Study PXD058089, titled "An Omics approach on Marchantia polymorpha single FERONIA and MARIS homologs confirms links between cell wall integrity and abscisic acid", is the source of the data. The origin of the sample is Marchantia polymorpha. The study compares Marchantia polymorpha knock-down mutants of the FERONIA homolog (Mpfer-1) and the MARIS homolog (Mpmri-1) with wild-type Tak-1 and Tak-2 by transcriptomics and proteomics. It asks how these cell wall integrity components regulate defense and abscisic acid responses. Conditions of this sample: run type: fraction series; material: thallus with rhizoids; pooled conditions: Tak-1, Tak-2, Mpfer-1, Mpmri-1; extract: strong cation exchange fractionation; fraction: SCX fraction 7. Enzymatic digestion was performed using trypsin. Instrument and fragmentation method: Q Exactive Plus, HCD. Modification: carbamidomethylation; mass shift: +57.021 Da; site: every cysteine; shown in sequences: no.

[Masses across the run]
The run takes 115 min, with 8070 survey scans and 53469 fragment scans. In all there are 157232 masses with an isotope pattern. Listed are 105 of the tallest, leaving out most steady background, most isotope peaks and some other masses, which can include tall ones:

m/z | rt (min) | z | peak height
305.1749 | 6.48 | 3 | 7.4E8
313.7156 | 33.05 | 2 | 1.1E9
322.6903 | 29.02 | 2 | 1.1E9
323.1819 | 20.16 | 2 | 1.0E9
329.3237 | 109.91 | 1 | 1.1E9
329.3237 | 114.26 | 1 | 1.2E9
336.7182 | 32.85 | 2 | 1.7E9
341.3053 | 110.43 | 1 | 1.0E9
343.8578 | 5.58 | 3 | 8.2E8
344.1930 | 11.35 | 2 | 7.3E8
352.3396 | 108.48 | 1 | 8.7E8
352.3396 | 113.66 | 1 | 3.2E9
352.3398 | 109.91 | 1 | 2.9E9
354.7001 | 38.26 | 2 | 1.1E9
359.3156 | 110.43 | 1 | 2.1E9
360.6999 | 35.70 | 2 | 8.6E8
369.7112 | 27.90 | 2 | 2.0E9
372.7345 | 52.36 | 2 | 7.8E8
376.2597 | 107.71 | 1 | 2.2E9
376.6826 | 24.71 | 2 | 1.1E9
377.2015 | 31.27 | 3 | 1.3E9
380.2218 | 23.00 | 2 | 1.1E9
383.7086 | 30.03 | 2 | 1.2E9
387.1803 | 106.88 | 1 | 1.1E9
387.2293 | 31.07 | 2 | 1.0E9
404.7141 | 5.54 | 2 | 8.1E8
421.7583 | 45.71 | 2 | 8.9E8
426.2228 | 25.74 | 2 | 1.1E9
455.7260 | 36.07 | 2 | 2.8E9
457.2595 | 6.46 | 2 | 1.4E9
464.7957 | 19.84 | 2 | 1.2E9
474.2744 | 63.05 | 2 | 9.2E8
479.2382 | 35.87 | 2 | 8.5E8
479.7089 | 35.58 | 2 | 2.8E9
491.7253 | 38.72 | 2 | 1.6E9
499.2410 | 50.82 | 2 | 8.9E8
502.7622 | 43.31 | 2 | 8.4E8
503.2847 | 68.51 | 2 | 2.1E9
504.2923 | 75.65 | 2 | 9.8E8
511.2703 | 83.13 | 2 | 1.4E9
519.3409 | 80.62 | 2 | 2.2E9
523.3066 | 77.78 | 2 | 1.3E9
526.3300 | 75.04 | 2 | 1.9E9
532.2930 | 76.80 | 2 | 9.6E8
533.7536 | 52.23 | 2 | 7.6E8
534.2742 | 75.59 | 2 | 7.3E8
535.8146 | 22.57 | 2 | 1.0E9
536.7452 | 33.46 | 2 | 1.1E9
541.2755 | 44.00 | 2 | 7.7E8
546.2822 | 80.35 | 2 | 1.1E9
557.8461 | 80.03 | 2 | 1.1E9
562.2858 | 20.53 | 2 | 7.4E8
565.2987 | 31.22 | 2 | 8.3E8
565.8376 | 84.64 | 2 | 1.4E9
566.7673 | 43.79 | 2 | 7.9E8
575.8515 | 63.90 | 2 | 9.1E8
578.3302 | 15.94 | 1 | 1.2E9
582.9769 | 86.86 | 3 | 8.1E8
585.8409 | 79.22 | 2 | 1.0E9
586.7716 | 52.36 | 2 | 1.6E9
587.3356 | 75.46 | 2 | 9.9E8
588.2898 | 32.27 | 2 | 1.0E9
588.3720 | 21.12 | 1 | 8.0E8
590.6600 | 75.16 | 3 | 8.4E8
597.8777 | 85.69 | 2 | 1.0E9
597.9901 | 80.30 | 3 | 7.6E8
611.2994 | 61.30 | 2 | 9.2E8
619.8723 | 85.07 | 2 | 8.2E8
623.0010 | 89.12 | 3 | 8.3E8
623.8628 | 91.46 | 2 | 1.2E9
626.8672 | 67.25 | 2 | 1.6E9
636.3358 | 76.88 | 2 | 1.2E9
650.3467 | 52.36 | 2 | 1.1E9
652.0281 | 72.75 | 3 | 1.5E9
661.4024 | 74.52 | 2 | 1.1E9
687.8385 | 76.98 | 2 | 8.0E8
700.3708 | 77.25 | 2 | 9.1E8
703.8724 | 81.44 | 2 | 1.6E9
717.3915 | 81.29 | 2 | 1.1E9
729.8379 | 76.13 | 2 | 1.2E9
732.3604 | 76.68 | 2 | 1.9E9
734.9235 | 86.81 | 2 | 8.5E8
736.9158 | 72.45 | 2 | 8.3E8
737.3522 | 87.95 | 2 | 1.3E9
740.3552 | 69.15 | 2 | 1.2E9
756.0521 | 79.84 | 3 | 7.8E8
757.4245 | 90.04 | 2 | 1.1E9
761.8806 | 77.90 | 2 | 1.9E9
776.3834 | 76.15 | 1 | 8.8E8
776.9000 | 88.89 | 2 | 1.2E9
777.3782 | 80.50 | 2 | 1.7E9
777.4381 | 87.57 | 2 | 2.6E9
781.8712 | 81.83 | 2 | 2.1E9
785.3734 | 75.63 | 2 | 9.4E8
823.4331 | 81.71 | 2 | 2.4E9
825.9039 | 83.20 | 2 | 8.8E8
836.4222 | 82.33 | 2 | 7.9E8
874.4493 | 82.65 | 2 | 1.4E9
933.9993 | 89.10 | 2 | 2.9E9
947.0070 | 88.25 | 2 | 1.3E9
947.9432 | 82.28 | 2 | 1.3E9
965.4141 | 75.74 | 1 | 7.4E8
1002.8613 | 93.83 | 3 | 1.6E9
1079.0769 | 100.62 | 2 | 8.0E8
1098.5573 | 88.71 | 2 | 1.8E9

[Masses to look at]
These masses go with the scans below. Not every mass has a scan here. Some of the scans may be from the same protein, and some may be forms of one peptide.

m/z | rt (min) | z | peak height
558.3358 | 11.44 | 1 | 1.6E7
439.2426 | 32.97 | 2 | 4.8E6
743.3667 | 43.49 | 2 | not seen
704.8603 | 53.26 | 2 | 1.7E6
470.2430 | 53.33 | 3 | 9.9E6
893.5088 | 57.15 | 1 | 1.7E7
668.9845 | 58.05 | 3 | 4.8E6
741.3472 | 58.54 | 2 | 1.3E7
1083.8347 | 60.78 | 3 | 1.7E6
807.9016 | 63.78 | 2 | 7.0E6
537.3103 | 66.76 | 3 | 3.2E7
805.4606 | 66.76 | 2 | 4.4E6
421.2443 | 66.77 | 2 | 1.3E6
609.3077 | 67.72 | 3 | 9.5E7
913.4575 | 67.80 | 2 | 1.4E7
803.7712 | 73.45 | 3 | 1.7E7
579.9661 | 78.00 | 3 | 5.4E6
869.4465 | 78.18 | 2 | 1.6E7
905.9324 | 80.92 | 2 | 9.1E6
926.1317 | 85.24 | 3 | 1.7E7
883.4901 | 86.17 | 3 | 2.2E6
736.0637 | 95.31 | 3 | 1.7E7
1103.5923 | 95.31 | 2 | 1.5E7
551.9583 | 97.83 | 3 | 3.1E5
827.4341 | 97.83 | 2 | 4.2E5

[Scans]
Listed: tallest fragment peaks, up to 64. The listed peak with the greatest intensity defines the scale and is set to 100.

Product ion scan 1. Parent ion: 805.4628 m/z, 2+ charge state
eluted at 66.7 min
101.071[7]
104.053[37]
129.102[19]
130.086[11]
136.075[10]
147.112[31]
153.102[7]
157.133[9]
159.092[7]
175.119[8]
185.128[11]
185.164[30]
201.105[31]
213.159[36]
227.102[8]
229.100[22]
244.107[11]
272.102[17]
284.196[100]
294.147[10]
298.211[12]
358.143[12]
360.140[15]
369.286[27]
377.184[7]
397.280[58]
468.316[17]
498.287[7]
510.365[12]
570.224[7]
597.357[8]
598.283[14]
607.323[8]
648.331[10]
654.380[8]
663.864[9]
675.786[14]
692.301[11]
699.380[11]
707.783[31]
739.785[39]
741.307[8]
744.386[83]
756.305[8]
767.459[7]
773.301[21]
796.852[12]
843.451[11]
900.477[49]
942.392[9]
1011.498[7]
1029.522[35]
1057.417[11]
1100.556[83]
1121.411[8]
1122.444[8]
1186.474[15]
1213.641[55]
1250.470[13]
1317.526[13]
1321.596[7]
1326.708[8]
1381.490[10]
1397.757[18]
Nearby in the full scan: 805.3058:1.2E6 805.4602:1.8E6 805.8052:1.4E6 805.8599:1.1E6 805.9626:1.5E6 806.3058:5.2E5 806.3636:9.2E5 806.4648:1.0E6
Potential peptides:
1. VIAIIAEGVPEGDAKK (99%)
From: ATP citrate synthase (AXG93_1217s1090, A0A176VT24)
Marked peaks: y1-H2O at 129.102 | y1-NH3 at 130.086 | y1 at 147.112 | internal IA-CO at 157.133 | internal IA at 185.128 | a2 at 185.164 | b2 at 213.159 | internal PE at 227.102 | b3 at 284.196 | internal IAI at 298.211 | a4 at 369.286 | b4 at 397.280 | b5 at 510.365 | internal PEGDAK at 598.283 | y12²⁺ at 607.323 | y13²⁺ at 663.864 | y14²⁺ at 699.380 | y7 at 744.386 | b8 at 767.459 | y8 at 843.451 | y9 at 900.477 | y10-H2O at 1011.498 | y10 at 1029.522 | y11 at 1100.556 | y12 at 1213.641 | y14 at 1397.757

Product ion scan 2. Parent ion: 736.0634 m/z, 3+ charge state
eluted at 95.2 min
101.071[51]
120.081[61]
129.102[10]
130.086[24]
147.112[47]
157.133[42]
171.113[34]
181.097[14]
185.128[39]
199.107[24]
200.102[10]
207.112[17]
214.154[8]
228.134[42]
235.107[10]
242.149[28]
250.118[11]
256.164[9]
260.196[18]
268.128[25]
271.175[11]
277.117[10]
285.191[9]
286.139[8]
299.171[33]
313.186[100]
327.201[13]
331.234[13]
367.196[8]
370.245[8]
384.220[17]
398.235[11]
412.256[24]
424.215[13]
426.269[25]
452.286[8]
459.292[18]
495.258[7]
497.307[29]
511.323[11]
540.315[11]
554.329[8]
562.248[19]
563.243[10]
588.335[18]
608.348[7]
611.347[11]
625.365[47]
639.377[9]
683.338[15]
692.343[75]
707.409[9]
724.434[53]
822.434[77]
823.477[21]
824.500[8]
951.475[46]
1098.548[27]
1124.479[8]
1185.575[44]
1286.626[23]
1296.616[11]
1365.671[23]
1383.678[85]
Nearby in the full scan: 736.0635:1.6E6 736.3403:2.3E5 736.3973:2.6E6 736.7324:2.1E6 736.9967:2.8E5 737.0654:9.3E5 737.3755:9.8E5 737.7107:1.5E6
Potential peptides:
1. ALQLAGAVVPTSFESFEQAIK (99%)
From: ATP citrate synthase (AXG93_1217s1090, A0A176VT24)
Marked peaks: immonium Q at 101.071 | immonium F at 120.081 | y1-H2O at 129.102 | y1-NH3 at 130.086 | y1 at 147.112 | a2 at 157.133 | internal AV at 171.113 | internal PT-H2O at 181.097 | b2 at 185.128 | internal PT at 199.107 | internal QA at 200.102 | internal SF-CO at 207.112 | internal LQ-CO at 214.154 | internal GAV at 228.134 | internal SF at 235.107 | internal LQ at 242.149 | y2 at 260.196 | internal PTS-H2O at 268.128 | internal FE at 277.117 | a3 at 285.191 | internal PTS at 286.139 | internal AGAV at 299.171 | b3 at 313.186 | internal GAVV at 327.201 | y3 at 331.234 | b4 at 426.269 | y4 at 459.292 | b5 at 497.307 | b6 at 554.329 | internal PTSFE at 562.248 | y5 at 588.335 | b7 at 625.365 | y12-H2O²⁺ at 683.338 | y12²⁺ at 692.343 | b8-NH3 at 707.409 | b8 at 724.434 | y7 at 822.434 | y8 at 951.475 | y9 at 1098.548 | y10 at 1185.575 | y11 at 1286.626 | y12-H2O at 1365.671 | y12 at 1383.678

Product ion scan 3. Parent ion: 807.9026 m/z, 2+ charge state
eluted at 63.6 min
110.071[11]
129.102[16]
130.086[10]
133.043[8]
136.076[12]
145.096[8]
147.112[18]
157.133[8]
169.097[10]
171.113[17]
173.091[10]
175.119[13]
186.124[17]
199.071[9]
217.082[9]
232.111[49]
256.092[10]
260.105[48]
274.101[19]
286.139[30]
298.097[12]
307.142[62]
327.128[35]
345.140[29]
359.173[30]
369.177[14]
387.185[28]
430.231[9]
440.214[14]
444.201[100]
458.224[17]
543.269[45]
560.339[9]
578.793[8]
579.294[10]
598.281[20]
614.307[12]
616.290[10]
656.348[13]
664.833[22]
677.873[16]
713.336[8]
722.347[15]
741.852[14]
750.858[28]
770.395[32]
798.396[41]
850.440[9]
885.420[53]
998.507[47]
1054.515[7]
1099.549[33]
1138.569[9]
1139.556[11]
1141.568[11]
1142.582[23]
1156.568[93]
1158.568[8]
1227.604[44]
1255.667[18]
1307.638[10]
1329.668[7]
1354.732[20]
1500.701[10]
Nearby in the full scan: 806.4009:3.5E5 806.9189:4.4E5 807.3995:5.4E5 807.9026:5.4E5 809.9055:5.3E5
Potential peptides:
1. IGDTAGTLDNIVHCK isolated at M+1 (99%)
From: ATP citrate synthase (AXG93_1217s1090, A0A176VT24)
Marked peaks: immonium H at 110.071 | y1-H2O at 129.102 | y1-NH3 at 130.086 | immonium C(cam) at 133.043 | internal TA-CO at 145.096 | y1 at 147.112 | b2 at 171.113 | internal TA at 173.091 | internal DT-H2O at 199.071 | internal DT at 217.082 | internal GDT-H2O at 256.092 | internal GDT at 274.101 | b3 at 286.139 | internal HC at 298.097 | y2 at 307.142 | internal GDTA at 345.140 | b4-H2O at 369.177 | b4 at 387.185 | a5 at 430.231 | b5-H2O at 440.214 | y3 at 444.201 | b5 at 458.224 | y4 at 543.269 | y10²⁺ at 578.793 | y10²⁺ 13C at 579.294 | b7-H2O at 598.281 | y11²⁺ at 614.307 | b7 at 616.290 | y5 at 656.348 | y12²⁺ at 664.833 | y13-H2O²⁺ at 713.336 | y13²⁺ at 722.347 | y14-H2O²⁺ at 741.852 | y14²⁺ at 750.858 | y6 at 770.395 | prec-H2O²⁺ at 798.396 | y7 at 885.420 | y8 at 998.507 | b11-NH3 at 1054.515 | y9 at 1099.549 | y10-H2O at 1138.569 | y10-NH3 at 1139.556 | y10 at 1156.568 | y11 at 1227.604 | b13 at 1307.638 | y14 at 1500.701

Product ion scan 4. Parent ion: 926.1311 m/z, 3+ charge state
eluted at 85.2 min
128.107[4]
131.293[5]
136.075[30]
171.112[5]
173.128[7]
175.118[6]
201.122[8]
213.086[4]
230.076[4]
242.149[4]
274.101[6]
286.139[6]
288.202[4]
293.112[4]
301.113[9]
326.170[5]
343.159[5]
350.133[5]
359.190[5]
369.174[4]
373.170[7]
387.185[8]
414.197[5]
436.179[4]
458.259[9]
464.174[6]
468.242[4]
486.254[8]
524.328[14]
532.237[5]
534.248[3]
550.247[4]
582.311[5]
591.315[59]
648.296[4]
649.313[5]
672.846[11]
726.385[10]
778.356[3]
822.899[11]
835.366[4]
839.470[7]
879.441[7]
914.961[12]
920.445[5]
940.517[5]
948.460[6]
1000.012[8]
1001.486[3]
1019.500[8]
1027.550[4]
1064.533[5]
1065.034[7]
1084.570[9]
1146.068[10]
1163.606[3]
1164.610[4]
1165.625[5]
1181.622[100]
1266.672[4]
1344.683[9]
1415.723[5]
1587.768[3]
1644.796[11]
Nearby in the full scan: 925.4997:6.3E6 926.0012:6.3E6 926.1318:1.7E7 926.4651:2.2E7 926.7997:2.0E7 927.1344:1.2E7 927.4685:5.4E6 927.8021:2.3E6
Potential peptides:
1. VTDGLYEGIAIGGDAYPGSTLSDHVLR (99%)
From: ATP citrate synthase (AXG93_1217s1090, A0A176VT24)
Marked peaks: immonium Y at 136.075 | internal GL at 171.112 | a2 at 173.128 | y1 at 175.118 | b2 at 201.122 | internal GGD at 230.076 | internal GIA at 242.149 | internal TDG at 274.101 | internal DGL at 286.139 | y2 at 288.202 | internal YE at 293.112 | internal GGDA at 301.113 | internal IGGD at 343.159 | internal YEG at 350.133 | internal GSTL at 359.190 | b4 at 373.170 | internal TDGL at 387.185 | a5 at 458.259 | b5-H2O at 468.242 | b5 at 486.254 | y4 at 524.328 | y11-H2O²⁺ at 582.311 | y11²⁺ at 591.315 | b6 at 649.313 | y12²⁺ at 672.846 | y6 at 726.385 | b7 at 778.356 | y16²⁺ at 822.899 | y7 at 839.470 | y17²⁺ at 879.441 | y18²⁺ at 914.961 | prec-NH3³⁺ at 920.445 | y8 at 940.517 | b9 at 948.460 | y20²⁺ at 1000.012 | b10-H2O at 1001.486 | b10 at 1019.500 | y9 at 1027.550 | y21²⁺ at 1064.533 | y21²⁺ 13C at 1065.034 | y10 at 1084.570 | y22²⁺ at 1146.068 | y11-H2O at 1163.606 | y11-H2O 13C at 1164.610 | y11 at 1181.622 | y12 at 1344.683 | y13 at 1415.723 | y15 at 1587.768 | y16 at 1644.796

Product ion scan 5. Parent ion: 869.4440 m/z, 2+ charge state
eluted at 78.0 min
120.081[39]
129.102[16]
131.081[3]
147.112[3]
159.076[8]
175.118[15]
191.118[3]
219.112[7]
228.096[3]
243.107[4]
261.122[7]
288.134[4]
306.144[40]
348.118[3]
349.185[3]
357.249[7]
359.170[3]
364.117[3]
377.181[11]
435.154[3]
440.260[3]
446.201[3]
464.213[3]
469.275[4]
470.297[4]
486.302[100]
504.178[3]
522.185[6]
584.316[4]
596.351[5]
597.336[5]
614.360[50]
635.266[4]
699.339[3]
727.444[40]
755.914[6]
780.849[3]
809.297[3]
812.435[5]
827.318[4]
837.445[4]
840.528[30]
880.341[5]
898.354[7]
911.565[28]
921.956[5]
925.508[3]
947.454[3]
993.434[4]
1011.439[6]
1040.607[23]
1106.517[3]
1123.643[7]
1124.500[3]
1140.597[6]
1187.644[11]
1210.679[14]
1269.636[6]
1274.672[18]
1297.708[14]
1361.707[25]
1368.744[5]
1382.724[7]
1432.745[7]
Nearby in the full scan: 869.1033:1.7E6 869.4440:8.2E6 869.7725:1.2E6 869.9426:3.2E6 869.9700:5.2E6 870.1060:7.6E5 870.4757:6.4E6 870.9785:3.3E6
Potential peptides:
1. SAFASSM(ox)EALLQPTIR (99%)
From: ATP citrate synthase (AXG93_1217s1090, A0A176VT24)
Marked peaks: immonium F at 120.081 | a2 at 131.081 | b2 at 159.076 | y1 at 175.118 | internal AF-CO at 191.118 | internal AF at 219.112 | b3-H2O at 288.134 | b3 at 306.144 | a4 at 349.185 | b4-H2O at 359.170 | internal SM(ox)E at 364.117 | b4 at 377.181 | internal SM(ox)EA at 435.154 | b5-H2O at 446.201 | b5 at 464.213 | y4-NH3 at 469.275 | y4 at 486.302 | y5-H2O at 596.351 | y5-NH3 at 597.336 | y5 at 614.360 | y6 at 727.444 | b8 at 827.318 | prec-CH4SO²⁺ at 837.445 | y7 at 840.528 | b9-H2O at 880.341 | b9 at 898.354 | y8 at 911.565 | b10-H2O at 993.434 | b10 at 1011.439 | y9 at 1040.607 | b11-H2O at 1106.517 | y10-CH4SO at 1123.643 | y10 at 1187.644 | y11-CH4SO at 1210.679 | y11 at 1274.672 | y12-CH4SO at 1297.708 | y12 at 1361.707 | y13-CH4SO at 1368.744 | y13 at 1432.745
Likely also present: DLKLENTLLDGSPAPR, charge 2, m/z 869.97; its peaks: y4 at 440.260 | b4 at 470.297 | y6 at 584.316 | y7 at 699.339 | y9 at 925.508 | y11 at 1140.597 | y12 at 1269.636 | y13 at 1382.724

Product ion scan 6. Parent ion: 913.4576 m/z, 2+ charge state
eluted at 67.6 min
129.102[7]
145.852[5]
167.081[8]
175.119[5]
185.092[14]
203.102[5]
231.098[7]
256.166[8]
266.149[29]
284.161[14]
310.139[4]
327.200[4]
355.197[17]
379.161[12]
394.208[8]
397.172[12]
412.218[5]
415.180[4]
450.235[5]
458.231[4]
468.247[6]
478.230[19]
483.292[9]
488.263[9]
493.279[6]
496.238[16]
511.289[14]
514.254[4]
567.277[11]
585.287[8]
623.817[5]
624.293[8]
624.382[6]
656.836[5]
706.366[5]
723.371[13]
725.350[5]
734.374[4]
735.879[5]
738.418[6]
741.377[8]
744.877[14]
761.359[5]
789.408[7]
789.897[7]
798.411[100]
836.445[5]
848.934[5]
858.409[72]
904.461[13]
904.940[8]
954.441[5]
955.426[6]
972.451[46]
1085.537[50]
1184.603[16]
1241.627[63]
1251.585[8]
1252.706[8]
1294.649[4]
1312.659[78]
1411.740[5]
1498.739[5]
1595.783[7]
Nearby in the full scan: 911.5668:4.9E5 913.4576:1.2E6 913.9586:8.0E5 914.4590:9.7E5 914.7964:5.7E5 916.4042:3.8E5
Potential peptides:
1. ETPSVAGVINPGSEGFHK (99%)
From: ATP citrate synthase (AXG93_1217s1090, A0A176VT24)
Marked peaks: y1-H2O at 129.102 | internal PS-H2O at 167.081 | internal PS at 185.092 | a2 at 203.102 | b2 at 231.098 | internal PSV-H2O at 266.149 | internal PSV at 284.161 | b3-H2O at 310.139 | internal VIN at 327.200 | internal PSVA at 355.197 | b4-H2O at 397.172 | internal PSVAG at 412.218 | b4 at 415.180 | y4 at 488.263 | b5-H2O at 496.238 | internal PSVAGV at 511.289 | b5 at 514.254 | b6-H2O at 567.277 | b6 at 585.287 | b7-H2O at 624.293 | y13²⁺ at 656.836 | y14²⁺ at 706.366 | b8-H2O at 723.371 | b8 at 741.377 | y7 at 761.359 | y16-H2O²⁺ at 789.408 | y16-NH3²⁺ at 789.897 | y16²⁺ at 798.411 | b9-H2O at 836.445 | y17²⁺ at 848.934 | y8 at 858.409 | prec-H2O²⁺ at 904.461 | prec-NH3²⁺ at 904.940 | y9-H2O at 954.441 | y9-NH3 at 955.426 | y9 at 972.451 | y10 at 1085.537 | y11 at 1184.603 | y12 at 1241.627 | y13-H2O at 1294.649 | y13 at 1312.659 | y14 at 1411.740

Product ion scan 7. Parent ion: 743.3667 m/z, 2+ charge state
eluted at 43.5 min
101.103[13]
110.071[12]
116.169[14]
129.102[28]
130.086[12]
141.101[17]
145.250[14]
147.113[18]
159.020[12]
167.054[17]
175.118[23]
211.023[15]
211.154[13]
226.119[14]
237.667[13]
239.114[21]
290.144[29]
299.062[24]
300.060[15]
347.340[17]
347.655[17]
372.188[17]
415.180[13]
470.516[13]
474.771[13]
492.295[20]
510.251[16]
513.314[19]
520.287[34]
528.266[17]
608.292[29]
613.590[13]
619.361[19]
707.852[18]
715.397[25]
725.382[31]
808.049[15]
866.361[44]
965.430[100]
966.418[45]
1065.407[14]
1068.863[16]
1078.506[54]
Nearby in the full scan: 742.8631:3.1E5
Potential peptides:
1. APTHIVSTICDDR isolated at M+1 (99%)
From: ATP citrate synthase (AXG93_1217s1090, A0A176VT24)
Marked peaks: immonium H at 110.071 | a2 at 141.101 | y1 at 175.118 | y2 at 290.144 | b5 at 520.287 | y10²⁺ at 608.292 | b6 at 619.361 | y7 at 866.361 | y8 at 965.430 | y9 at 1078.506

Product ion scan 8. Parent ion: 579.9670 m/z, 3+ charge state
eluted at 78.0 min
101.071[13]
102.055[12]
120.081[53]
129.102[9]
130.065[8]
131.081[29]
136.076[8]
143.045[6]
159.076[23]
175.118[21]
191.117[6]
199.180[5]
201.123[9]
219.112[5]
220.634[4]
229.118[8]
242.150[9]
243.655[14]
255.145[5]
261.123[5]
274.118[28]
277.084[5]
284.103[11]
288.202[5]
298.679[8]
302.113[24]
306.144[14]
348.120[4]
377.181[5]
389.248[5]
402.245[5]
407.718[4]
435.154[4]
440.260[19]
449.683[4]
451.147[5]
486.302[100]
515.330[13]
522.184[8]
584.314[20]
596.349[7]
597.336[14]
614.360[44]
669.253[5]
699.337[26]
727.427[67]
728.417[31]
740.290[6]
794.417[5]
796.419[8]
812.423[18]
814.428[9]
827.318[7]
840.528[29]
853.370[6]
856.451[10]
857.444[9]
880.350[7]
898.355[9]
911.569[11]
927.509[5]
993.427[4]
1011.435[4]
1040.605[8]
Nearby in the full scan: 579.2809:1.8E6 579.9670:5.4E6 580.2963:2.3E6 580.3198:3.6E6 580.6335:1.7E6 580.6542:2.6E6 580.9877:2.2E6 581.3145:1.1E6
Same neutral mass as scan 5, in a different charge state and at about the same time. Shared peaks include scan 5's b9, b10, y1, y4, y5, y7, y8 and y9.
Potential peptides:
1. SAFASSM(ox)EALLQPTIR (99%)
From: ATP citrate synthase (AXG93_1217s1090, A0A176VT24)
Marked peaks: immonium Q at 101.071 | immonium E at 102.055 | immonium F at 120.081 | a2 at 131.081 | b2 at 159.076 | y1 at 175.118 | internal AF-CO at 191.117 | internal AF at 219.112 | internal LQ at 242.150 | y4²⁺ at 243.655 | internal M(ox)E at 277.084 | y2 at 288.202 | y5-H2O²⁺ at 298.679 | b3 at 306.144 | internal M(ox)EA at 348.120 | b4 at 377.181 | y3 at 389.248 | internal SM(ox)EA at 435.154 | internal SSM(ox)E at 451.147 | y4 at 486.302 | y5-H2O at 596.349 | y5-NH3 at 597.336 | y5 at 614.360 | b8 at 827.318 | y7 at 840.528 | b9-H2O at 880.350 | b9 at 898.355 | y8 at 911.569 | b10-H2O at 993.427 | b10 at 1011.435 | y9 at 1040.605
Likely also present: DLKLENTLLDGSPAPR, charge 3, m/z 580.32; its peaks: b2 at 229.118 | y4 at 440.260 | y6 at 584.314 | y7 at 699.337 | y8 at 812.423 | b7 at 814.428 | b8 at 927.509

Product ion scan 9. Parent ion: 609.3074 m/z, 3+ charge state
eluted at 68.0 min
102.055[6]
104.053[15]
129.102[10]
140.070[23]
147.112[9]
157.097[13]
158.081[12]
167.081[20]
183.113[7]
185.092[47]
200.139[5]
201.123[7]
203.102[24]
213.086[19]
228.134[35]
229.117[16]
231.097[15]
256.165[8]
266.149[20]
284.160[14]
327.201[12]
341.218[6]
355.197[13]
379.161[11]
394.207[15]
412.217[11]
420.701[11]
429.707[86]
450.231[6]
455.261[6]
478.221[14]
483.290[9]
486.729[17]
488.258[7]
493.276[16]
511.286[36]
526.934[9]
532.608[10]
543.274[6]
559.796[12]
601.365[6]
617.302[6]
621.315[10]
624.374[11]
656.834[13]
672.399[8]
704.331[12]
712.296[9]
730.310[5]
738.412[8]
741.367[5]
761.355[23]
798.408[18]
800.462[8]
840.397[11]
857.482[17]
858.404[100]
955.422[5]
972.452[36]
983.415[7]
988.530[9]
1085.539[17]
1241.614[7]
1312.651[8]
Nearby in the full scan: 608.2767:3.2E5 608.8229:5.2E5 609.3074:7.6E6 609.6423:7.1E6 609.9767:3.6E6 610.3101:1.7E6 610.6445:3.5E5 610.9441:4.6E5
Same neutral mass as scan 6, at another charge and at about the same time. Recurring here: that scan's y7, y8, y9, y10, y12, y13, y13²⁺ and y16²⁺.
Potential peptides:
1. ETPSVAGVINPGSEGFHK (99%)
From: ATP citrate synthase (AXG93_1217s1090, A0A176VT24)
Marked peaks: a1 at 102.055 | y1-H2O at 129.102 | y1 at 147.112 | internal GV at 157.097 | internal PS-H2O at 167.081 | internal PS at 185.092 | internal IN-CO at 200.139 | a2 at 203.102 | b2-H2O at 213.086 | internal IN at 228.134 | b2 at 231.097 | internal PSV-H2O at 266.149 | internal PSV at 284.160 | internal VIN at 327.201 | internal AGVI at 341.218 | internal PSVA at 355.197 | internal PSVAG at 412.217 | y8-H2O²⁺ at 420.701 | y8²⁺ at 429.707 | y9-NH3²⁺ at 478.221 | y9²⁺ at 486.729 | y4 at 488.258 | internal PSVAGV at 511.286 | y16³⁺ at 532.608 | y10²⁺ at 543.274 | y5 at 617.302 | y12²⁺ at 621.315 | y13²⁺ at 656.834 | y6 at 704.331 | b8 at 741.367 | y7 at 761.355 | y16²⁺ at 798.408 | b17²⁺ at 840.397 | y8 at 858.404 | y9-NH3 at 955.422 | y9 at 972.452 | y10 at 1085.539 | y12 at 1241.614 | y13 at 1312.651
Likely also present: IDMGGAAAAIGAAK, charge 2, m/z 608.82; its peaks: b2 at 229.117 | y7 at 601.365 | y8 at 672.399 | y10 at 800.462 | y11 at 857.482

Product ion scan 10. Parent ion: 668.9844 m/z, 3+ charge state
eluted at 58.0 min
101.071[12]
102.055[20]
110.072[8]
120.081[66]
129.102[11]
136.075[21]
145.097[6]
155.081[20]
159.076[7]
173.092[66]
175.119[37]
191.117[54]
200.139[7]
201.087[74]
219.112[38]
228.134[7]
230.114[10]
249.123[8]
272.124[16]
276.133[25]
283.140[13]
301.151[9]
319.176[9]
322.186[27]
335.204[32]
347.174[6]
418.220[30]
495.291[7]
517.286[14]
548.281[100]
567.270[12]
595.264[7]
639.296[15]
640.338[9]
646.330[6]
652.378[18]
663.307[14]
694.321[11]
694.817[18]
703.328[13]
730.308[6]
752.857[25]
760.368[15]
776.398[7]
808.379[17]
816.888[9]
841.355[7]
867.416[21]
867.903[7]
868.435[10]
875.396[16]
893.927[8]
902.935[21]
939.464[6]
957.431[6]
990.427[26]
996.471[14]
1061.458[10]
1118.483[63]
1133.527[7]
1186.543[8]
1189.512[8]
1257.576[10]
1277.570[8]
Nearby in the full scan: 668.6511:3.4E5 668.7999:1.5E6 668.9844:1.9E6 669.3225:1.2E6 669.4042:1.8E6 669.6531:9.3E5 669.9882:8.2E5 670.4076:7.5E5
Potential peptides:
1. AEATQVQGSHGYIDPEFR (99%)
From: Protein kinase domain-containing protein (Mp_7g17790, A0AAF6C0V9)
Marked peaks: immonium Q at 101.071 | immonium E at 102.055 | immonium H at 110.072 | immonium F at 120.081 | immonium Y at 136.075 | a2 at 173.092 | y1 at 175.119 | internal QV-CO at 200.139 | b2 at 201.087 | internal QV at 228.134 | internal TQ at 230.114 | b3 at 272.124 | internal ATQ-H2O at 283.140 | internal ATQ at 301.151 | y2 at 322.186 | y4 at 548.281 | y9²⁺ at 567.270 | y11²⁺ at 639.296 | y5 at 663.307 | y12-H2O²⁺ at 694.321 | y12-NH3²⁺ at 694.817 | y12²⁺ at 703.328 | y13²⁺ at 752.857 | y6 at 776.398 | y14-NH3²⁺ at 808.379 | y14²⁺ at 816.888 | y15²⁺ at 867.416 | y16-H2O²⁺ at 893.927 | y16²⁺ at 902.935 | y7 at 939.464 | y8 at 996.471 | y9 at 1133.527 | y11 at 1277.570

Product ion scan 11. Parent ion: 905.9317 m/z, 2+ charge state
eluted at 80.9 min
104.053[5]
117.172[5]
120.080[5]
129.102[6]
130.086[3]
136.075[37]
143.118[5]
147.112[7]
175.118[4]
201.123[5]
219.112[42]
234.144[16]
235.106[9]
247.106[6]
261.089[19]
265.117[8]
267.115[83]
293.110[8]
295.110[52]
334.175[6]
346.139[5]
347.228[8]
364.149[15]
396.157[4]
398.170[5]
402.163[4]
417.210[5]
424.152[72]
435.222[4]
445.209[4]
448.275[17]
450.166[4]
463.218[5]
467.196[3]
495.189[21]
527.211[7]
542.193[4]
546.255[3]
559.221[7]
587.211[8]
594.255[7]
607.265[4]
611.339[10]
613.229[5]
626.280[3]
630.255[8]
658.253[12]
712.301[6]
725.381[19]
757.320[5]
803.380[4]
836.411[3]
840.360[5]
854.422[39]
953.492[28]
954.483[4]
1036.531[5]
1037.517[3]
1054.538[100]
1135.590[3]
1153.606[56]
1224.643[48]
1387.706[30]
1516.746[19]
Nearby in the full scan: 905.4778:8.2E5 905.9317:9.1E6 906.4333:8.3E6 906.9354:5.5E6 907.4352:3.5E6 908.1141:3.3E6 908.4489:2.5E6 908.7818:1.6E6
Potential peptides:
1. YMEYAVTVENYTLSK (99%)
From: ATP citrate synthase (AXG93_1217s1090, A0A176VT24)
Marked peaks: immonium M at 104.053 | y1-H2O at 129.102 | y1-NH3 at 130.086 | immonium Y at 136.075 | y1 at 147.112 | internal VT at 201.123 | y2 at 234.144 | internal YA at 235.106 | internal YT-H2O at 247.106 | internal ME at 261.089 | internal YT at 265.117 | a2 at 267.115 | internal EY at 293.110 | b2 at 295.110 | internal YAV at 334.175 | internal EYA-H2O at 346.139 | y3 at 347.228 | internal EYA at 364.149 | a3 at 396.157 | b3 at 424.152 | internal YAVT at 435.222 | y4 at 448.275 | internal EYAV at 463.218 | internal MEYA at 495.189 | a4 at 559.221 | b4 at 587.211 | y5 at 611.339 | a5 at 630.255 | b5 at 658.253 | y6 at 725.381 | b6 at 757.320 | y7-H2O at 836.411 | b7-H2O at 840.360 | y7 at 854.422 | y8 at 953.492 | y9-H2O at 1036.531 | y9-NH3 at 1037.517 | y9 at 1054.538 | y10-H2O at 1135.590 | y10 at 1153.606 | y11 at 1224.643 | y12 at 1387.706 | y13 at 1516.746

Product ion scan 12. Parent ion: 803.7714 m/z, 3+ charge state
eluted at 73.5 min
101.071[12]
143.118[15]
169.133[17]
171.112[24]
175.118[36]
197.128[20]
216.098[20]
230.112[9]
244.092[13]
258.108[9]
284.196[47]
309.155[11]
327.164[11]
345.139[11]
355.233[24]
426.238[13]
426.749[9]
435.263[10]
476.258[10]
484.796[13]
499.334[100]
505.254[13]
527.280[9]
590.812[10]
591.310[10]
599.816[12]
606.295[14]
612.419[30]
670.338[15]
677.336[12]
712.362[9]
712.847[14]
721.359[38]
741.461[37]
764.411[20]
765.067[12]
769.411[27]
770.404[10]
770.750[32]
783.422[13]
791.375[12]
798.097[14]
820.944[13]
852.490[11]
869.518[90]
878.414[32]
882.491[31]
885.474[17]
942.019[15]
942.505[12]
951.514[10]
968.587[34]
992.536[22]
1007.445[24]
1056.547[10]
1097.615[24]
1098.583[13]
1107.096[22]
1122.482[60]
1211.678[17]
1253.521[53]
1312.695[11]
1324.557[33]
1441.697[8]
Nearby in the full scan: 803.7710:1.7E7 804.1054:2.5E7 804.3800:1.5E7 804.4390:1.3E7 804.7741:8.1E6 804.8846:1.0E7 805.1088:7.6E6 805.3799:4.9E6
Potential peptides:
1. VPTQTLEISQTNEVQEIPVKR (99%)
From: PITH domain-containing protein (Mp_5g06260, A0AAF6BFI5)
Marked peaks: immonium Q at 101.071 | a2 at 169.133 | y1 at 175.118 | b2 at 197.128 | internal SQ at 216.098 | internal TQ at 230.112 | internal NE at 244.092 | internal QE at 258.108 | internal PTQ-H2O at 309.155 | internal PTQ at 327.164 | internal TNE at 345.139 | b4 at 426.238 | y7-NH3²⁺ at 426.749 | y7²⁺ at 435.263 | y8²⁺ at 484.796 | y4 at 499.334 | b5 at 527.280 | y5 at 612.419 | internal PTQTLE at 670.338 | y6 at 741.461 | y13²⁺ at 764.411 | b7 at 769.411 | y20³⁺ at 770.750 | prec-NH3³⁺ at 798.097 | y14²⁺ at 820.944 | y7-NH3 at 852.490 | y7 at 869.518 | b8 at 882.491 | y15²⁺ at 885.474 | y16²⁺ at 942.019 | b9-H2O at 951.514 | y8 at 968.587 | y17²⁺ at 992.536 | y9 at 1097.615 | y19-NH3²⁺ at 1098.583 | y19²⁺ at 1107.096 | y10 at 1211.678 | b13 at 1441.697
Likely also present: GILAMDESNATCGLR, charge 2, m/z 804.38; its peaks: b2 at 171.112 | b3 at 284.196 | b4 at 355.233 | y4 at 505.254 | y6 at 677.336 | y8 at 878.414 | y10 at 1122.482 | y11 at 1253.521 | y12 at 1324.557

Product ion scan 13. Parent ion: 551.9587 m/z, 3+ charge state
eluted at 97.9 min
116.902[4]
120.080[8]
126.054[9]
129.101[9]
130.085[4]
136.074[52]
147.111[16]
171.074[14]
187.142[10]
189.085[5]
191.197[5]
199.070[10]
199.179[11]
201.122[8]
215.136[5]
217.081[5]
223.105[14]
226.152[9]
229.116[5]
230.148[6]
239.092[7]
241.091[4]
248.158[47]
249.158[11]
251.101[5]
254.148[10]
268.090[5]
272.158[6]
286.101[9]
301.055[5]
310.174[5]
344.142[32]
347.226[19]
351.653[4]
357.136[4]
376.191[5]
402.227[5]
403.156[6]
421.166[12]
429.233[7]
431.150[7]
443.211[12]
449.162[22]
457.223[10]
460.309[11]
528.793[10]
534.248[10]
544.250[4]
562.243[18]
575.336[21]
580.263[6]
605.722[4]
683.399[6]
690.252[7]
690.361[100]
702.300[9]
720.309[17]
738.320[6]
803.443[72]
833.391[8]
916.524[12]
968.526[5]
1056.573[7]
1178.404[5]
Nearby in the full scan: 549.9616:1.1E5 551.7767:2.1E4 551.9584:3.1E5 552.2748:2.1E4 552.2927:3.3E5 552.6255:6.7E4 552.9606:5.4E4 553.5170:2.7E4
Potential peptides:
1. ESSYIGTLIDDLVTK (99%)
From: tRNA uridine 5-carboxymethylaminomethyl modification enzyme C-terminal subdomain domain-containing protein (AXG93_2415s1290, A0A176VUR9)
Marked peaks: y1-H2O at 129.101 | y1-NH3 at 130.085 | immonium Y at 136.074 | y1 at 147.111 | internal TL-CO at 187.142 | a2 at 189.085 | b2-H2O at 199.070 | internal VT at 201.122 | internal TL at 215.136 | b2 at 217.081 | internal SY-CO at 223.105 | internal ID at 229.116 | y2-H2O at 230.148 | y2 at 248.158 | internal SY at 251.101 | internal IGT-H2O at 254.148 | internal IGT at 272.158 | b3-H2O at 286.101 | internal IDD at 344.142 | y3 at 347.226 | y7²⁺ at 402.227 | internal DLVT at 429.233 | internal DDLV at 443.211 | b4-H2O at 449.162 | internal LIDD at 457.223 | y4 at 460.309 | y10-H2O²⁺ at 528.793 | b5-H2O at 562.243 | y5 at 575.336 | y6 at 690.361 | b7-H2O at 720.309 | b7 at 738.320 | y7 at 803.443 | b8-H2O at 833.391 | y8 at 916.524

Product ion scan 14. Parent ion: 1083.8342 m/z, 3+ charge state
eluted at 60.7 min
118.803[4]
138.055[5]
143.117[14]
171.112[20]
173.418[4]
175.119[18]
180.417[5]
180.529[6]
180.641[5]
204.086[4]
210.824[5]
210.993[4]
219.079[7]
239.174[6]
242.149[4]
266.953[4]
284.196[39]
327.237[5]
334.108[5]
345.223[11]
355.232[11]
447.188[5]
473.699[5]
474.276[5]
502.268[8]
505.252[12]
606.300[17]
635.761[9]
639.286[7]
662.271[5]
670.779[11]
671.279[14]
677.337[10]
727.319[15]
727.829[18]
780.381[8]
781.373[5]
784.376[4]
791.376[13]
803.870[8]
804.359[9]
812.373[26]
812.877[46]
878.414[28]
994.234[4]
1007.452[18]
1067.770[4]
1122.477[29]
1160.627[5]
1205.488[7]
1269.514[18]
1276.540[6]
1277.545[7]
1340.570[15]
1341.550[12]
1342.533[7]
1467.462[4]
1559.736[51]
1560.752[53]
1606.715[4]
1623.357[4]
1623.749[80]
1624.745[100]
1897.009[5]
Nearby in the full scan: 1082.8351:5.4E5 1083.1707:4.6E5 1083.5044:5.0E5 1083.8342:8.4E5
Potential peptides: no reliable match

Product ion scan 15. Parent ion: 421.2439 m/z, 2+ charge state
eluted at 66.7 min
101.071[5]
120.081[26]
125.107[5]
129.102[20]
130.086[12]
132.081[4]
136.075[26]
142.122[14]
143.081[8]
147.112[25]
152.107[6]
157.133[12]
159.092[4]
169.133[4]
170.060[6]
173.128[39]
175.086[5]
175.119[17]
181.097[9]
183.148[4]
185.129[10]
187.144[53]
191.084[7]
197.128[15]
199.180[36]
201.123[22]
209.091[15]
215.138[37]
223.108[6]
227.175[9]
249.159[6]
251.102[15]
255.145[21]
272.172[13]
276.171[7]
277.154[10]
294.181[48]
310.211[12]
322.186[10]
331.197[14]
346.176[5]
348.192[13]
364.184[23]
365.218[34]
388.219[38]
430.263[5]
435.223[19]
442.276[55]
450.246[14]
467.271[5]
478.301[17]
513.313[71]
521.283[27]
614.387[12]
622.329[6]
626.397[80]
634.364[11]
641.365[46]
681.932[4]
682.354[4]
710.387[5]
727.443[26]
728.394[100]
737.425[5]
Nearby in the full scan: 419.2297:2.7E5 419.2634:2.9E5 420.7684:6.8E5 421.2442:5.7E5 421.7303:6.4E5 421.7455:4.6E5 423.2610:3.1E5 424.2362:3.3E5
Potential peptides:
1. ISYLAFK (99%)
From: PITH domain-containing protein (Mp_5g06260, A0AAF6BFI5)
Marked peaks: immonium F at 120.081 | y1-H2O at 129.102 | y1-NH3 at 130.086 | immonium Y at 136.075 | y1 at 147.112 | a2 at 173.128 | b2 at 201.123 | y2-H2O at 276.171 | y2-NH3 at 277.154 | y2 at 294.181 | b3-H2O at 346.176 | y3-NH3 at 348.192 | b3 at 364.184 | y3 at 365.218 | internal SYLA at 435.223 | y4 at 478.301 | y5 at 641.365 | y6-H2O at 710.387 | y6 at 728.394

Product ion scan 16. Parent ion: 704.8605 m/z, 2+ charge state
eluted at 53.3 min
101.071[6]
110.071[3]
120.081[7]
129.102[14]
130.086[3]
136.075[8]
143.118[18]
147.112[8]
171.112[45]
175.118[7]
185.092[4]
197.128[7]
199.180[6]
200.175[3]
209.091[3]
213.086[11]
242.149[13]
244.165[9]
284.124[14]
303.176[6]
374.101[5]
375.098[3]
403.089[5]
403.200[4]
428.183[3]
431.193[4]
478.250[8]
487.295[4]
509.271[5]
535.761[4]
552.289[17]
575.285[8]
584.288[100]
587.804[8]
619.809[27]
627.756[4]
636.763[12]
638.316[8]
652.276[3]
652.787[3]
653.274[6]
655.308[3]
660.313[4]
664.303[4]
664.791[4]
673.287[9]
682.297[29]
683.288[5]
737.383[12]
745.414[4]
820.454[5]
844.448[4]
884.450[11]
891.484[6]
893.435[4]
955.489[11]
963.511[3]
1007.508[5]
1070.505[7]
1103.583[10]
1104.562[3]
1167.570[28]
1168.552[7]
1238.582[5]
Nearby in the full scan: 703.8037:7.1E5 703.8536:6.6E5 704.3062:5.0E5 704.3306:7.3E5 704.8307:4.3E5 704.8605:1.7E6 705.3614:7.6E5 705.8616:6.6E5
Potential peptides:
1. GLAPDAFVESM(ox)KK (99%)
From: ATP citrate synthase (AXG93_1217s1090, A0A176VT24)
Marked peaks: immonium F at 120.081 | y1-H2O at 129.102 | y1-NH3 at 130.086 | a2 at 143.118 | y1 at 147.112 | b2 at 171.112 | internal PD-CO at 185.092 | internal PD at 213.086 | b3 at 242.149 | internal APD at 284.124 | internal PDAF at 431.193 | y8²⁺ at 478.250 | y4 at 509.271 | y9²⁺ at 535.761 | y10-CH4SO²⁺ at 552.289 | y10-H2O²⁺ at 575.285 | y10²⁺ at 584.288 | y11-CH4SO²⁺ at 587.804 | y11²⁺ at 619.809 | y5 at 638.316 | y6 at 737.383 | y7-CH4SO at 820.454 | y7 at 884.450 | y8 at 955.489 | y10 at 1167.570

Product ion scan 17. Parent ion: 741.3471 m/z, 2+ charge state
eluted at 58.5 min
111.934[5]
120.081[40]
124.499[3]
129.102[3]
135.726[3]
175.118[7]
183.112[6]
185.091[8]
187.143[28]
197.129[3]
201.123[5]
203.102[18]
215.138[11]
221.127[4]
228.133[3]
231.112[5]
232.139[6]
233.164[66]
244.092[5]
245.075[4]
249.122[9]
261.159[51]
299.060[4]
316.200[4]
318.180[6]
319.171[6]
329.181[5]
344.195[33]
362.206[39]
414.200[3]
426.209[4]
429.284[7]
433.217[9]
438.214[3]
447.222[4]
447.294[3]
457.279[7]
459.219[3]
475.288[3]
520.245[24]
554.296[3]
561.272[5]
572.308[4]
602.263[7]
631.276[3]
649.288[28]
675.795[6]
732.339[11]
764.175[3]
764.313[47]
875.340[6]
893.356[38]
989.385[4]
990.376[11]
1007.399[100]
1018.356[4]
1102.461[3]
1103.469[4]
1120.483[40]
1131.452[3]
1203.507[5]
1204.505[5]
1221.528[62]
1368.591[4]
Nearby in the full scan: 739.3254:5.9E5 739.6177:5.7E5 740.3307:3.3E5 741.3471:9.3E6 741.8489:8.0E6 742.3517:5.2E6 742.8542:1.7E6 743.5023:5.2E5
Potential peptides:
1. LFTLNEDESNSGR (99%)
From: PITH domain-containing protein (Mp_5g06260, A0AAF6BFI5)
Marked peaks: immonium F at 120.081 | y1 at 175.118 | internal TL-CO at 187.143 | internal TL-H2O at 197.129 | internal TL at 215.138 | internal FT-CO at 221.127 | internal LN at 228.133 | internal FT-H2O at 231.112 | y2 at 232.139 | a2 at 233.164 | internal NE at 244.092 | internal ED at 245.075 | internal FT at 249.122 | b2 at 261.159 | y3 at 319.171 | internal TLN at 329.181 | b3-H2O at 344.195 | b3 at 362.206 | y4 at 433.217 | a4 at 447.294 | b4-H2O at 457.279 | b4 at 475.288 | y5 at 520.245 | b5-NH3 at 572.308 | y11-H2O²⁺ at 602.263 | y6-H2O at 631.276 | y6 at 649.288 | y12-H2O²⁺ at 675.795 | prec-H2O²⁺ at 732.339 | y7 at 764.313 | y8-H2O at 875.340 | y8 at 893.356 | y9-H2O at 989.385 | y9-NH3 at 990.376 | y9 at 1007.399 | y10 at 1120.483 | y11-NH3 at 1204.505 | y11 at 1221.528 | y12 at 1368.591

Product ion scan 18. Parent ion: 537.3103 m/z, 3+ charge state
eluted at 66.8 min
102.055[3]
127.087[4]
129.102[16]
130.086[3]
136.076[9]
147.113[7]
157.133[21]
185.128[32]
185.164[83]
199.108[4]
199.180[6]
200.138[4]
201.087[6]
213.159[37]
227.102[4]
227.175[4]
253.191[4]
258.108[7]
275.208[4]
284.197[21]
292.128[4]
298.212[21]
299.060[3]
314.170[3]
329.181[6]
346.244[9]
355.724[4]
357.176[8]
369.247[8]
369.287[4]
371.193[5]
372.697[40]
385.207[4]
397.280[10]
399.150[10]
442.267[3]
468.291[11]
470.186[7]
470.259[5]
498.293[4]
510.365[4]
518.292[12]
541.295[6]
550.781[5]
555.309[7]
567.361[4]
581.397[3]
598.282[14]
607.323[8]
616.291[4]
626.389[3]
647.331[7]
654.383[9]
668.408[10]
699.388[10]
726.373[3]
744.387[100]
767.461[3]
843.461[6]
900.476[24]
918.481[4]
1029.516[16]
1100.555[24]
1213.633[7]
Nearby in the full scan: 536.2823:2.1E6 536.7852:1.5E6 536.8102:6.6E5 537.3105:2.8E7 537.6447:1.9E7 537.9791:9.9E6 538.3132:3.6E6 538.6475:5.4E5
The same neutral mass as scan 1, in a different charge state and at about the same time. The peaks in common include that scan's y7, y8, y9, y10, y11, y12, y12²⁺ and y14²⁺.
Potential peptides:
1. VIAIIAEGVPEGDAKK (99%)
From: ATP citrate synthase (AXG93_1217s1090, A0A176VT24)
Marked peaks: immonium E at 102.055 | y1-H2O at 129.102 | y1-NH3 at 130.086 | y1 at 147.113 | internal IA-CO at 157.133 | internal IA at 185.128 | a2 at 185.164 | internal PE-CO at 199.108 | internal II-CO at 199.180 | internal AK at 200.138 | internal AE at 201.087 | b2 at 213.159 | internal PE at 227.102 | internal II at 227.175 | internal AEG at 258.108 | y2 at 275.208 | b3 at 284.197 | internal IAI at 298.212 | internal IAE at 314.170 | y3 at 346.244 | internal AEGV at 357.176 | internal AIIA at 369.247 | a4 at 369.287 | internal IAEG at 371.193 | y7²⁺ at 372.697 | b4 at 397.280 | internal PEGD at 399.150 | internal PEGDA at 470.186 | b5 at 510.365 | y5 at 518.292 | y11²⁺ at 550.781 | b6 at 581.397 | internal PEGDAK at 598.282 | y12²⁺ at 607.323 | y6 at 647.331 | y14²⁺ at 699.388 | y7-H2O at 726.373 | y7 at 744.387 | b8 at 767.461 | y8 at 843.461 | y9 at 900.476 | y10 at 1029.516 | y11 at 1100.555 | y12 at 1213.633
Likely also present: AGYLTVPPVR, charge 2, m/z 536.81; its peaks: b3 at 292.128 | y4 at 468.291 | y5 at 567.361 | y6 at 668.408

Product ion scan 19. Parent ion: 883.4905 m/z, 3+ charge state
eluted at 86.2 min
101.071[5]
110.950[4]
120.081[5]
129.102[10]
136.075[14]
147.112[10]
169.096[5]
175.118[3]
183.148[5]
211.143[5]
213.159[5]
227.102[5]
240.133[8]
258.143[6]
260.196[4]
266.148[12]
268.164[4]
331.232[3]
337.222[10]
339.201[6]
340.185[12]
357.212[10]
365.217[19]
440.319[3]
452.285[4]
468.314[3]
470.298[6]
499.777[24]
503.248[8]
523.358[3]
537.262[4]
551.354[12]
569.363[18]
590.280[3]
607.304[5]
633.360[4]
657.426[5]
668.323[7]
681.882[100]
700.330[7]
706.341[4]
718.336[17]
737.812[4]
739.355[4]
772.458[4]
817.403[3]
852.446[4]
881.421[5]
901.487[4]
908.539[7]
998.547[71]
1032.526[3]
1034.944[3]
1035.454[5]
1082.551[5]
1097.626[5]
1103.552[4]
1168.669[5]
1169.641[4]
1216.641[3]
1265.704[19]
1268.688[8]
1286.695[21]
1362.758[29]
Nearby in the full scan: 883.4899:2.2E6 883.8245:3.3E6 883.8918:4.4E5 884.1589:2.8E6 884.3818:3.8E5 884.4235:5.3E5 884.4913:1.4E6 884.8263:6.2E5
Potential peptides:
1. EKVIVPLEYSQPPAVPEDLNVAIK (99%)
From: ATP citrate synthase (AXG93_1217s1090, A0A176VT24)
Marked peaks: immonium Q at 101.071 | y1-H2O at 129.102 | immonium Y at 136.075 | y1 at 147.112 | internal PA at 169.096 | internal PL-CO at 183.148 | internal PL at 211.143 | internal VI at 213.159 | internal PE at 227.102 | b2-H2O at 240.133 | b2 at 258.143 | y2 at 260.196 | internal PPA at 266.148 | internal PAV at 268.164 | y3 at 331.232 | b3-H2O at 339.201 | b3-NH3 at 340.185 | b3 at 357.212 | internal PPAV at 365.217 | internal KVIV at 440.319 | b4-H2O at 452.285 | b4 at 470.298 | y9²⁺ at 499.777 | internal PLEY at 503.248 | b5-H2O at 551.354 | b5 at 569.363 | internal PLEYS at 590.280 | y12²⁺ at 633.360 | y6 at 657.426 | internal PEDLNV at 668.323 | y13²⁺ at 681.882 | internal PLEYSQ at 718.336 | y7 at 772.458 | y8 at 901.487 | b8 at 908.539 | y9 at 998.547 | y12 at 1265.704 | b11-H2O at 1268.688 | b11 at 1286.695 | y13 at 1362.758

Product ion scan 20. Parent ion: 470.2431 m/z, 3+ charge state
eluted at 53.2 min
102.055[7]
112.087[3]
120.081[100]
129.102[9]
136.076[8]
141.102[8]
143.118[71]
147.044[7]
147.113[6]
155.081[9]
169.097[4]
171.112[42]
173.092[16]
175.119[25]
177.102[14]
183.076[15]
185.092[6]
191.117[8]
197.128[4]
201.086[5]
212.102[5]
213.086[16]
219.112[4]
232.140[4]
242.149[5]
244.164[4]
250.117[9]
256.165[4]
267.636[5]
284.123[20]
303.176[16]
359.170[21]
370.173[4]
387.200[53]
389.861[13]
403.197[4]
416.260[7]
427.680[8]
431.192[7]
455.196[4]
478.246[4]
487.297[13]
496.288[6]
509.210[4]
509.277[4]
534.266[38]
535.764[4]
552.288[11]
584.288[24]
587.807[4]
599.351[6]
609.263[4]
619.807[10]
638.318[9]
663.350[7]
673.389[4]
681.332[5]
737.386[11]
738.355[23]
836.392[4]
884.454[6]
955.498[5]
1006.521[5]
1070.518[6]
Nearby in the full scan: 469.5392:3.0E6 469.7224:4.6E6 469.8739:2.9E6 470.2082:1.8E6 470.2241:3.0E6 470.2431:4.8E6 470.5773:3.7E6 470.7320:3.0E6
Same neutral mass as scan 16, in a different charge state and at about the same time. Shared peaks include that scan's y5, y6, y7, y8, y8²⁺, y9²⁺, y10²⁺ and y11²⁺.
Potential peptides:
1. GLAPDAFVESM(ox)KK (99%)
From: ATP citrate synthase (AXG93_1217s1090, A0A176VT24)
Marked peaks: immonium E at 102.055 | immonium F at 120.081 | y1-H2O at 129.102 | a2 at 143.118 | y1 at 147.113 | b2 at 171.112 | b3 at 242.149 | internal APD at 284.123 | y10³⁺ at 389.861 | internal PDAF at 431.192 | y8²⁺ at 478.246 | y4 at 509.277 | y9²⁺ at 535.764 | y10-CH4SO²⁺ at 552.288 | y10²⁺ at 584.288 | y11-CH4SO²⁺ at 587.807 | y11²⁺ at 619.807 | y5 at 638.318 | y6-CH4SO at 673.389 | y6 at 737.386 | y7 at 884.454 | y8 at 955.498 | y9-CH4SO at 1006.521 | y9 at 1070.518

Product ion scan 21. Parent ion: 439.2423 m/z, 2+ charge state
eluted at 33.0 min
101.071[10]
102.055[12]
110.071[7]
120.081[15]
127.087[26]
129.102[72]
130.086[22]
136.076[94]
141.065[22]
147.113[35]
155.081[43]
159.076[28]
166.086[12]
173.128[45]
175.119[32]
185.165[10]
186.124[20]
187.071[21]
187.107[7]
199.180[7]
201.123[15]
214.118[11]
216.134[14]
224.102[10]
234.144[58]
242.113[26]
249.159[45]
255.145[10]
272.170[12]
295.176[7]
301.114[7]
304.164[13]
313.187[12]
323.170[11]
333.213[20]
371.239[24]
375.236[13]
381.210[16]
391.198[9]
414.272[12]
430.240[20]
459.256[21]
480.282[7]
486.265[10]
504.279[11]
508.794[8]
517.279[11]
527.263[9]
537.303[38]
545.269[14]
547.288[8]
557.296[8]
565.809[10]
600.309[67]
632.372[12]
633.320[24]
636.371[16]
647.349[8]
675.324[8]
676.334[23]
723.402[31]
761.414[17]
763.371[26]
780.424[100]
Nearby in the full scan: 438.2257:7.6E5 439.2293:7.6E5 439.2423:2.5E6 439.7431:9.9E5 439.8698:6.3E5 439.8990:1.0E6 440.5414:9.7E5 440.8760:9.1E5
Potential peptides:
1. PGSVGFVSK (99%)
From: ATP citrate synthase (AXG93_1217s1090, A0A176VT24)
Marked peaks: immonium F at 120.081 | a2 at 127.087 | y1-H2O at 129.102 | y1-NH3 at 130.086 | y1 at 147.113 | b2 at 155.081 | a3 at 214.118 | y2-H2O at 216.134 | b3-H2O at 224.102 | y2 at 234.144 | b3 at 242.113 | internal VGF at 304.164 | b4-H2O at 323.170 | y3 at 333.213 | internal SVGF at 391.198 | prec-H2O²⁺ at 430.240 | y4 at 480.282 | a6 at 517.279 | b6-H2O at 527.263 | y5 at 537.303 | b6 at 545.269 | y6 at 636.371 | y7 at 723.402 | y8 at 780.424

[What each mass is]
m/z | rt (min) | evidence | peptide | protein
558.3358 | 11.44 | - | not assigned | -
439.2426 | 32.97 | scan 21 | PGSVGFVSK | ATP citrate synthase (A0A176VT24)
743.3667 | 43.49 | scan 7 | APTHIVSTICDDR isolated at M+1 | ATP citrate synthase (A0A176VT24)
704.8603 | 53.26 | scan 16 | GLAPDAFVESM(ox)KK | ATP citrate synthase (A0A176VT24)
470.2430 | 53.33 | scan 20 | GLAPDAFVESM(ox)KK | ATP citrate synthase (A0A176VT24)
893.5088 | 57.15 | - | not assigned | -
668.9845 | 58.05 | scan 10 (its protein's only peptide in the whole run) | AEATQVQGSHGYIDPEFR | Protein kinase domain-containing protein (A0AAF6C0V9) (rests on one peptide)
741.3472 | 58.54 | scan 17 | LFTLNEDESNSGR | PITH domain-containing protein (A0AAF6BFI5)
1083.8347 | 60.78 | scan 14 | not assigned | -
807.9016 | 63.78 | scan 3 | IGDTAGTLDNIVHCK isolated at M+1 | ATP citrate synthase (A0A176VT24)
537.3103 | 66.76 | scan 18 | VIAIIAEGVPEGDAKK | ATP citrate synthase (A0A176VT24)
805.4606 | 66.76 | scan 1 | VIAIIAEGVPEGDAKK | ATP citrate synthase (A0A176VT24)
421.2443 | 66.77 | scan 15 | ISYLAFK | PITH domain-containing protein (A0AAF6BFI5)
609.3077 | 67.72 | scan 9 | ETPSVAGVINPGSEGFHK | ATP citrate synthase (A0A176VT24)
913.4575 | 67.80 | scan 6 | ETPSVAGVINPGSEGFHK | ATP citrate synthase (A0A176VT24)
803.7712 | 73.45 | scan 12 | VPTQTLEISQTNEVQEIPVKR | PITH domain-containing protein (A0AAF6BFI5)
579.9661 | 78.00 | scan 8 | SAFASSM(ox)EALLQPTIR | ATP citrate synthase (A0A176VT24)
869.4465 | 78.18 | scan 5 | SAFASSM(ox)EALLQPTIR | ATP citrate synthase (A0A176VT24)
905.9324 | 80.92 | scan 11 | YMEYAVTVENYTLSK | ATP citrate synthase (A0A176VT24)
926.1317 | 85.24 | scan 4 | VTDGLYEGIAIGGDAYPGSTLSDHVLR | ATP citrate synthase (A0A176VT24)
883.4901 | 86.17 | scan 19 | EKVIVPLEYSQPPAVPEDLNVAIK | ATP citrate synthase (A0A176VT24)
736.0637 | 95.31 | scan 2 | ALQLAGAVVPTSFESFEQAIK | ATP citrate synthase (A0A176VT24)
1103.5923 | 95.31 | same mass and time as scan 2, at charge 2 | ALQLAGAVVPTSFESFEQAIK | ATP citrate synthase (A0A176VT24)
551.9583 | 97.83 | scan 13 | ESSYIGTLIDDLVTK | tRNA uridine 5-carboxymethylaminomethyl modification enzyme C-terminal subdomain domain-containing protein (A0A176VUR9)
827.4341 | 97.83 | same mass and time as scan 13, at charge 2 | ESSYIGTLIDDLVTK | tRNA uridine 5-carboxymethylaminomethyl modification enzyme C-terminal subdomain domain-containing protein (A0A176VUR9)

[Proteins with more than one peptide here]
- Scans 1, 2, 3, 4, 5, 6, 7, 8, 9, 11, 16, 18, 19, 20 and 21: 11 peptides of ATP citrate synthase (AXG93_1217s1090, A0A176VT24). These scans cover residues 36-53, 90-121, 149-163, 167-175, 190-216, 291-311, 320-343, 349-361, 466-478 and 516-530 of its 648 residues.
- Scans 12, 15 and 17: 3 peptides of PITH domain-containing protein (Mp_5g06260, A0AAF6BFI5). These scans cover residues 44-56, 128-148 and 175-181 of its 220 residues.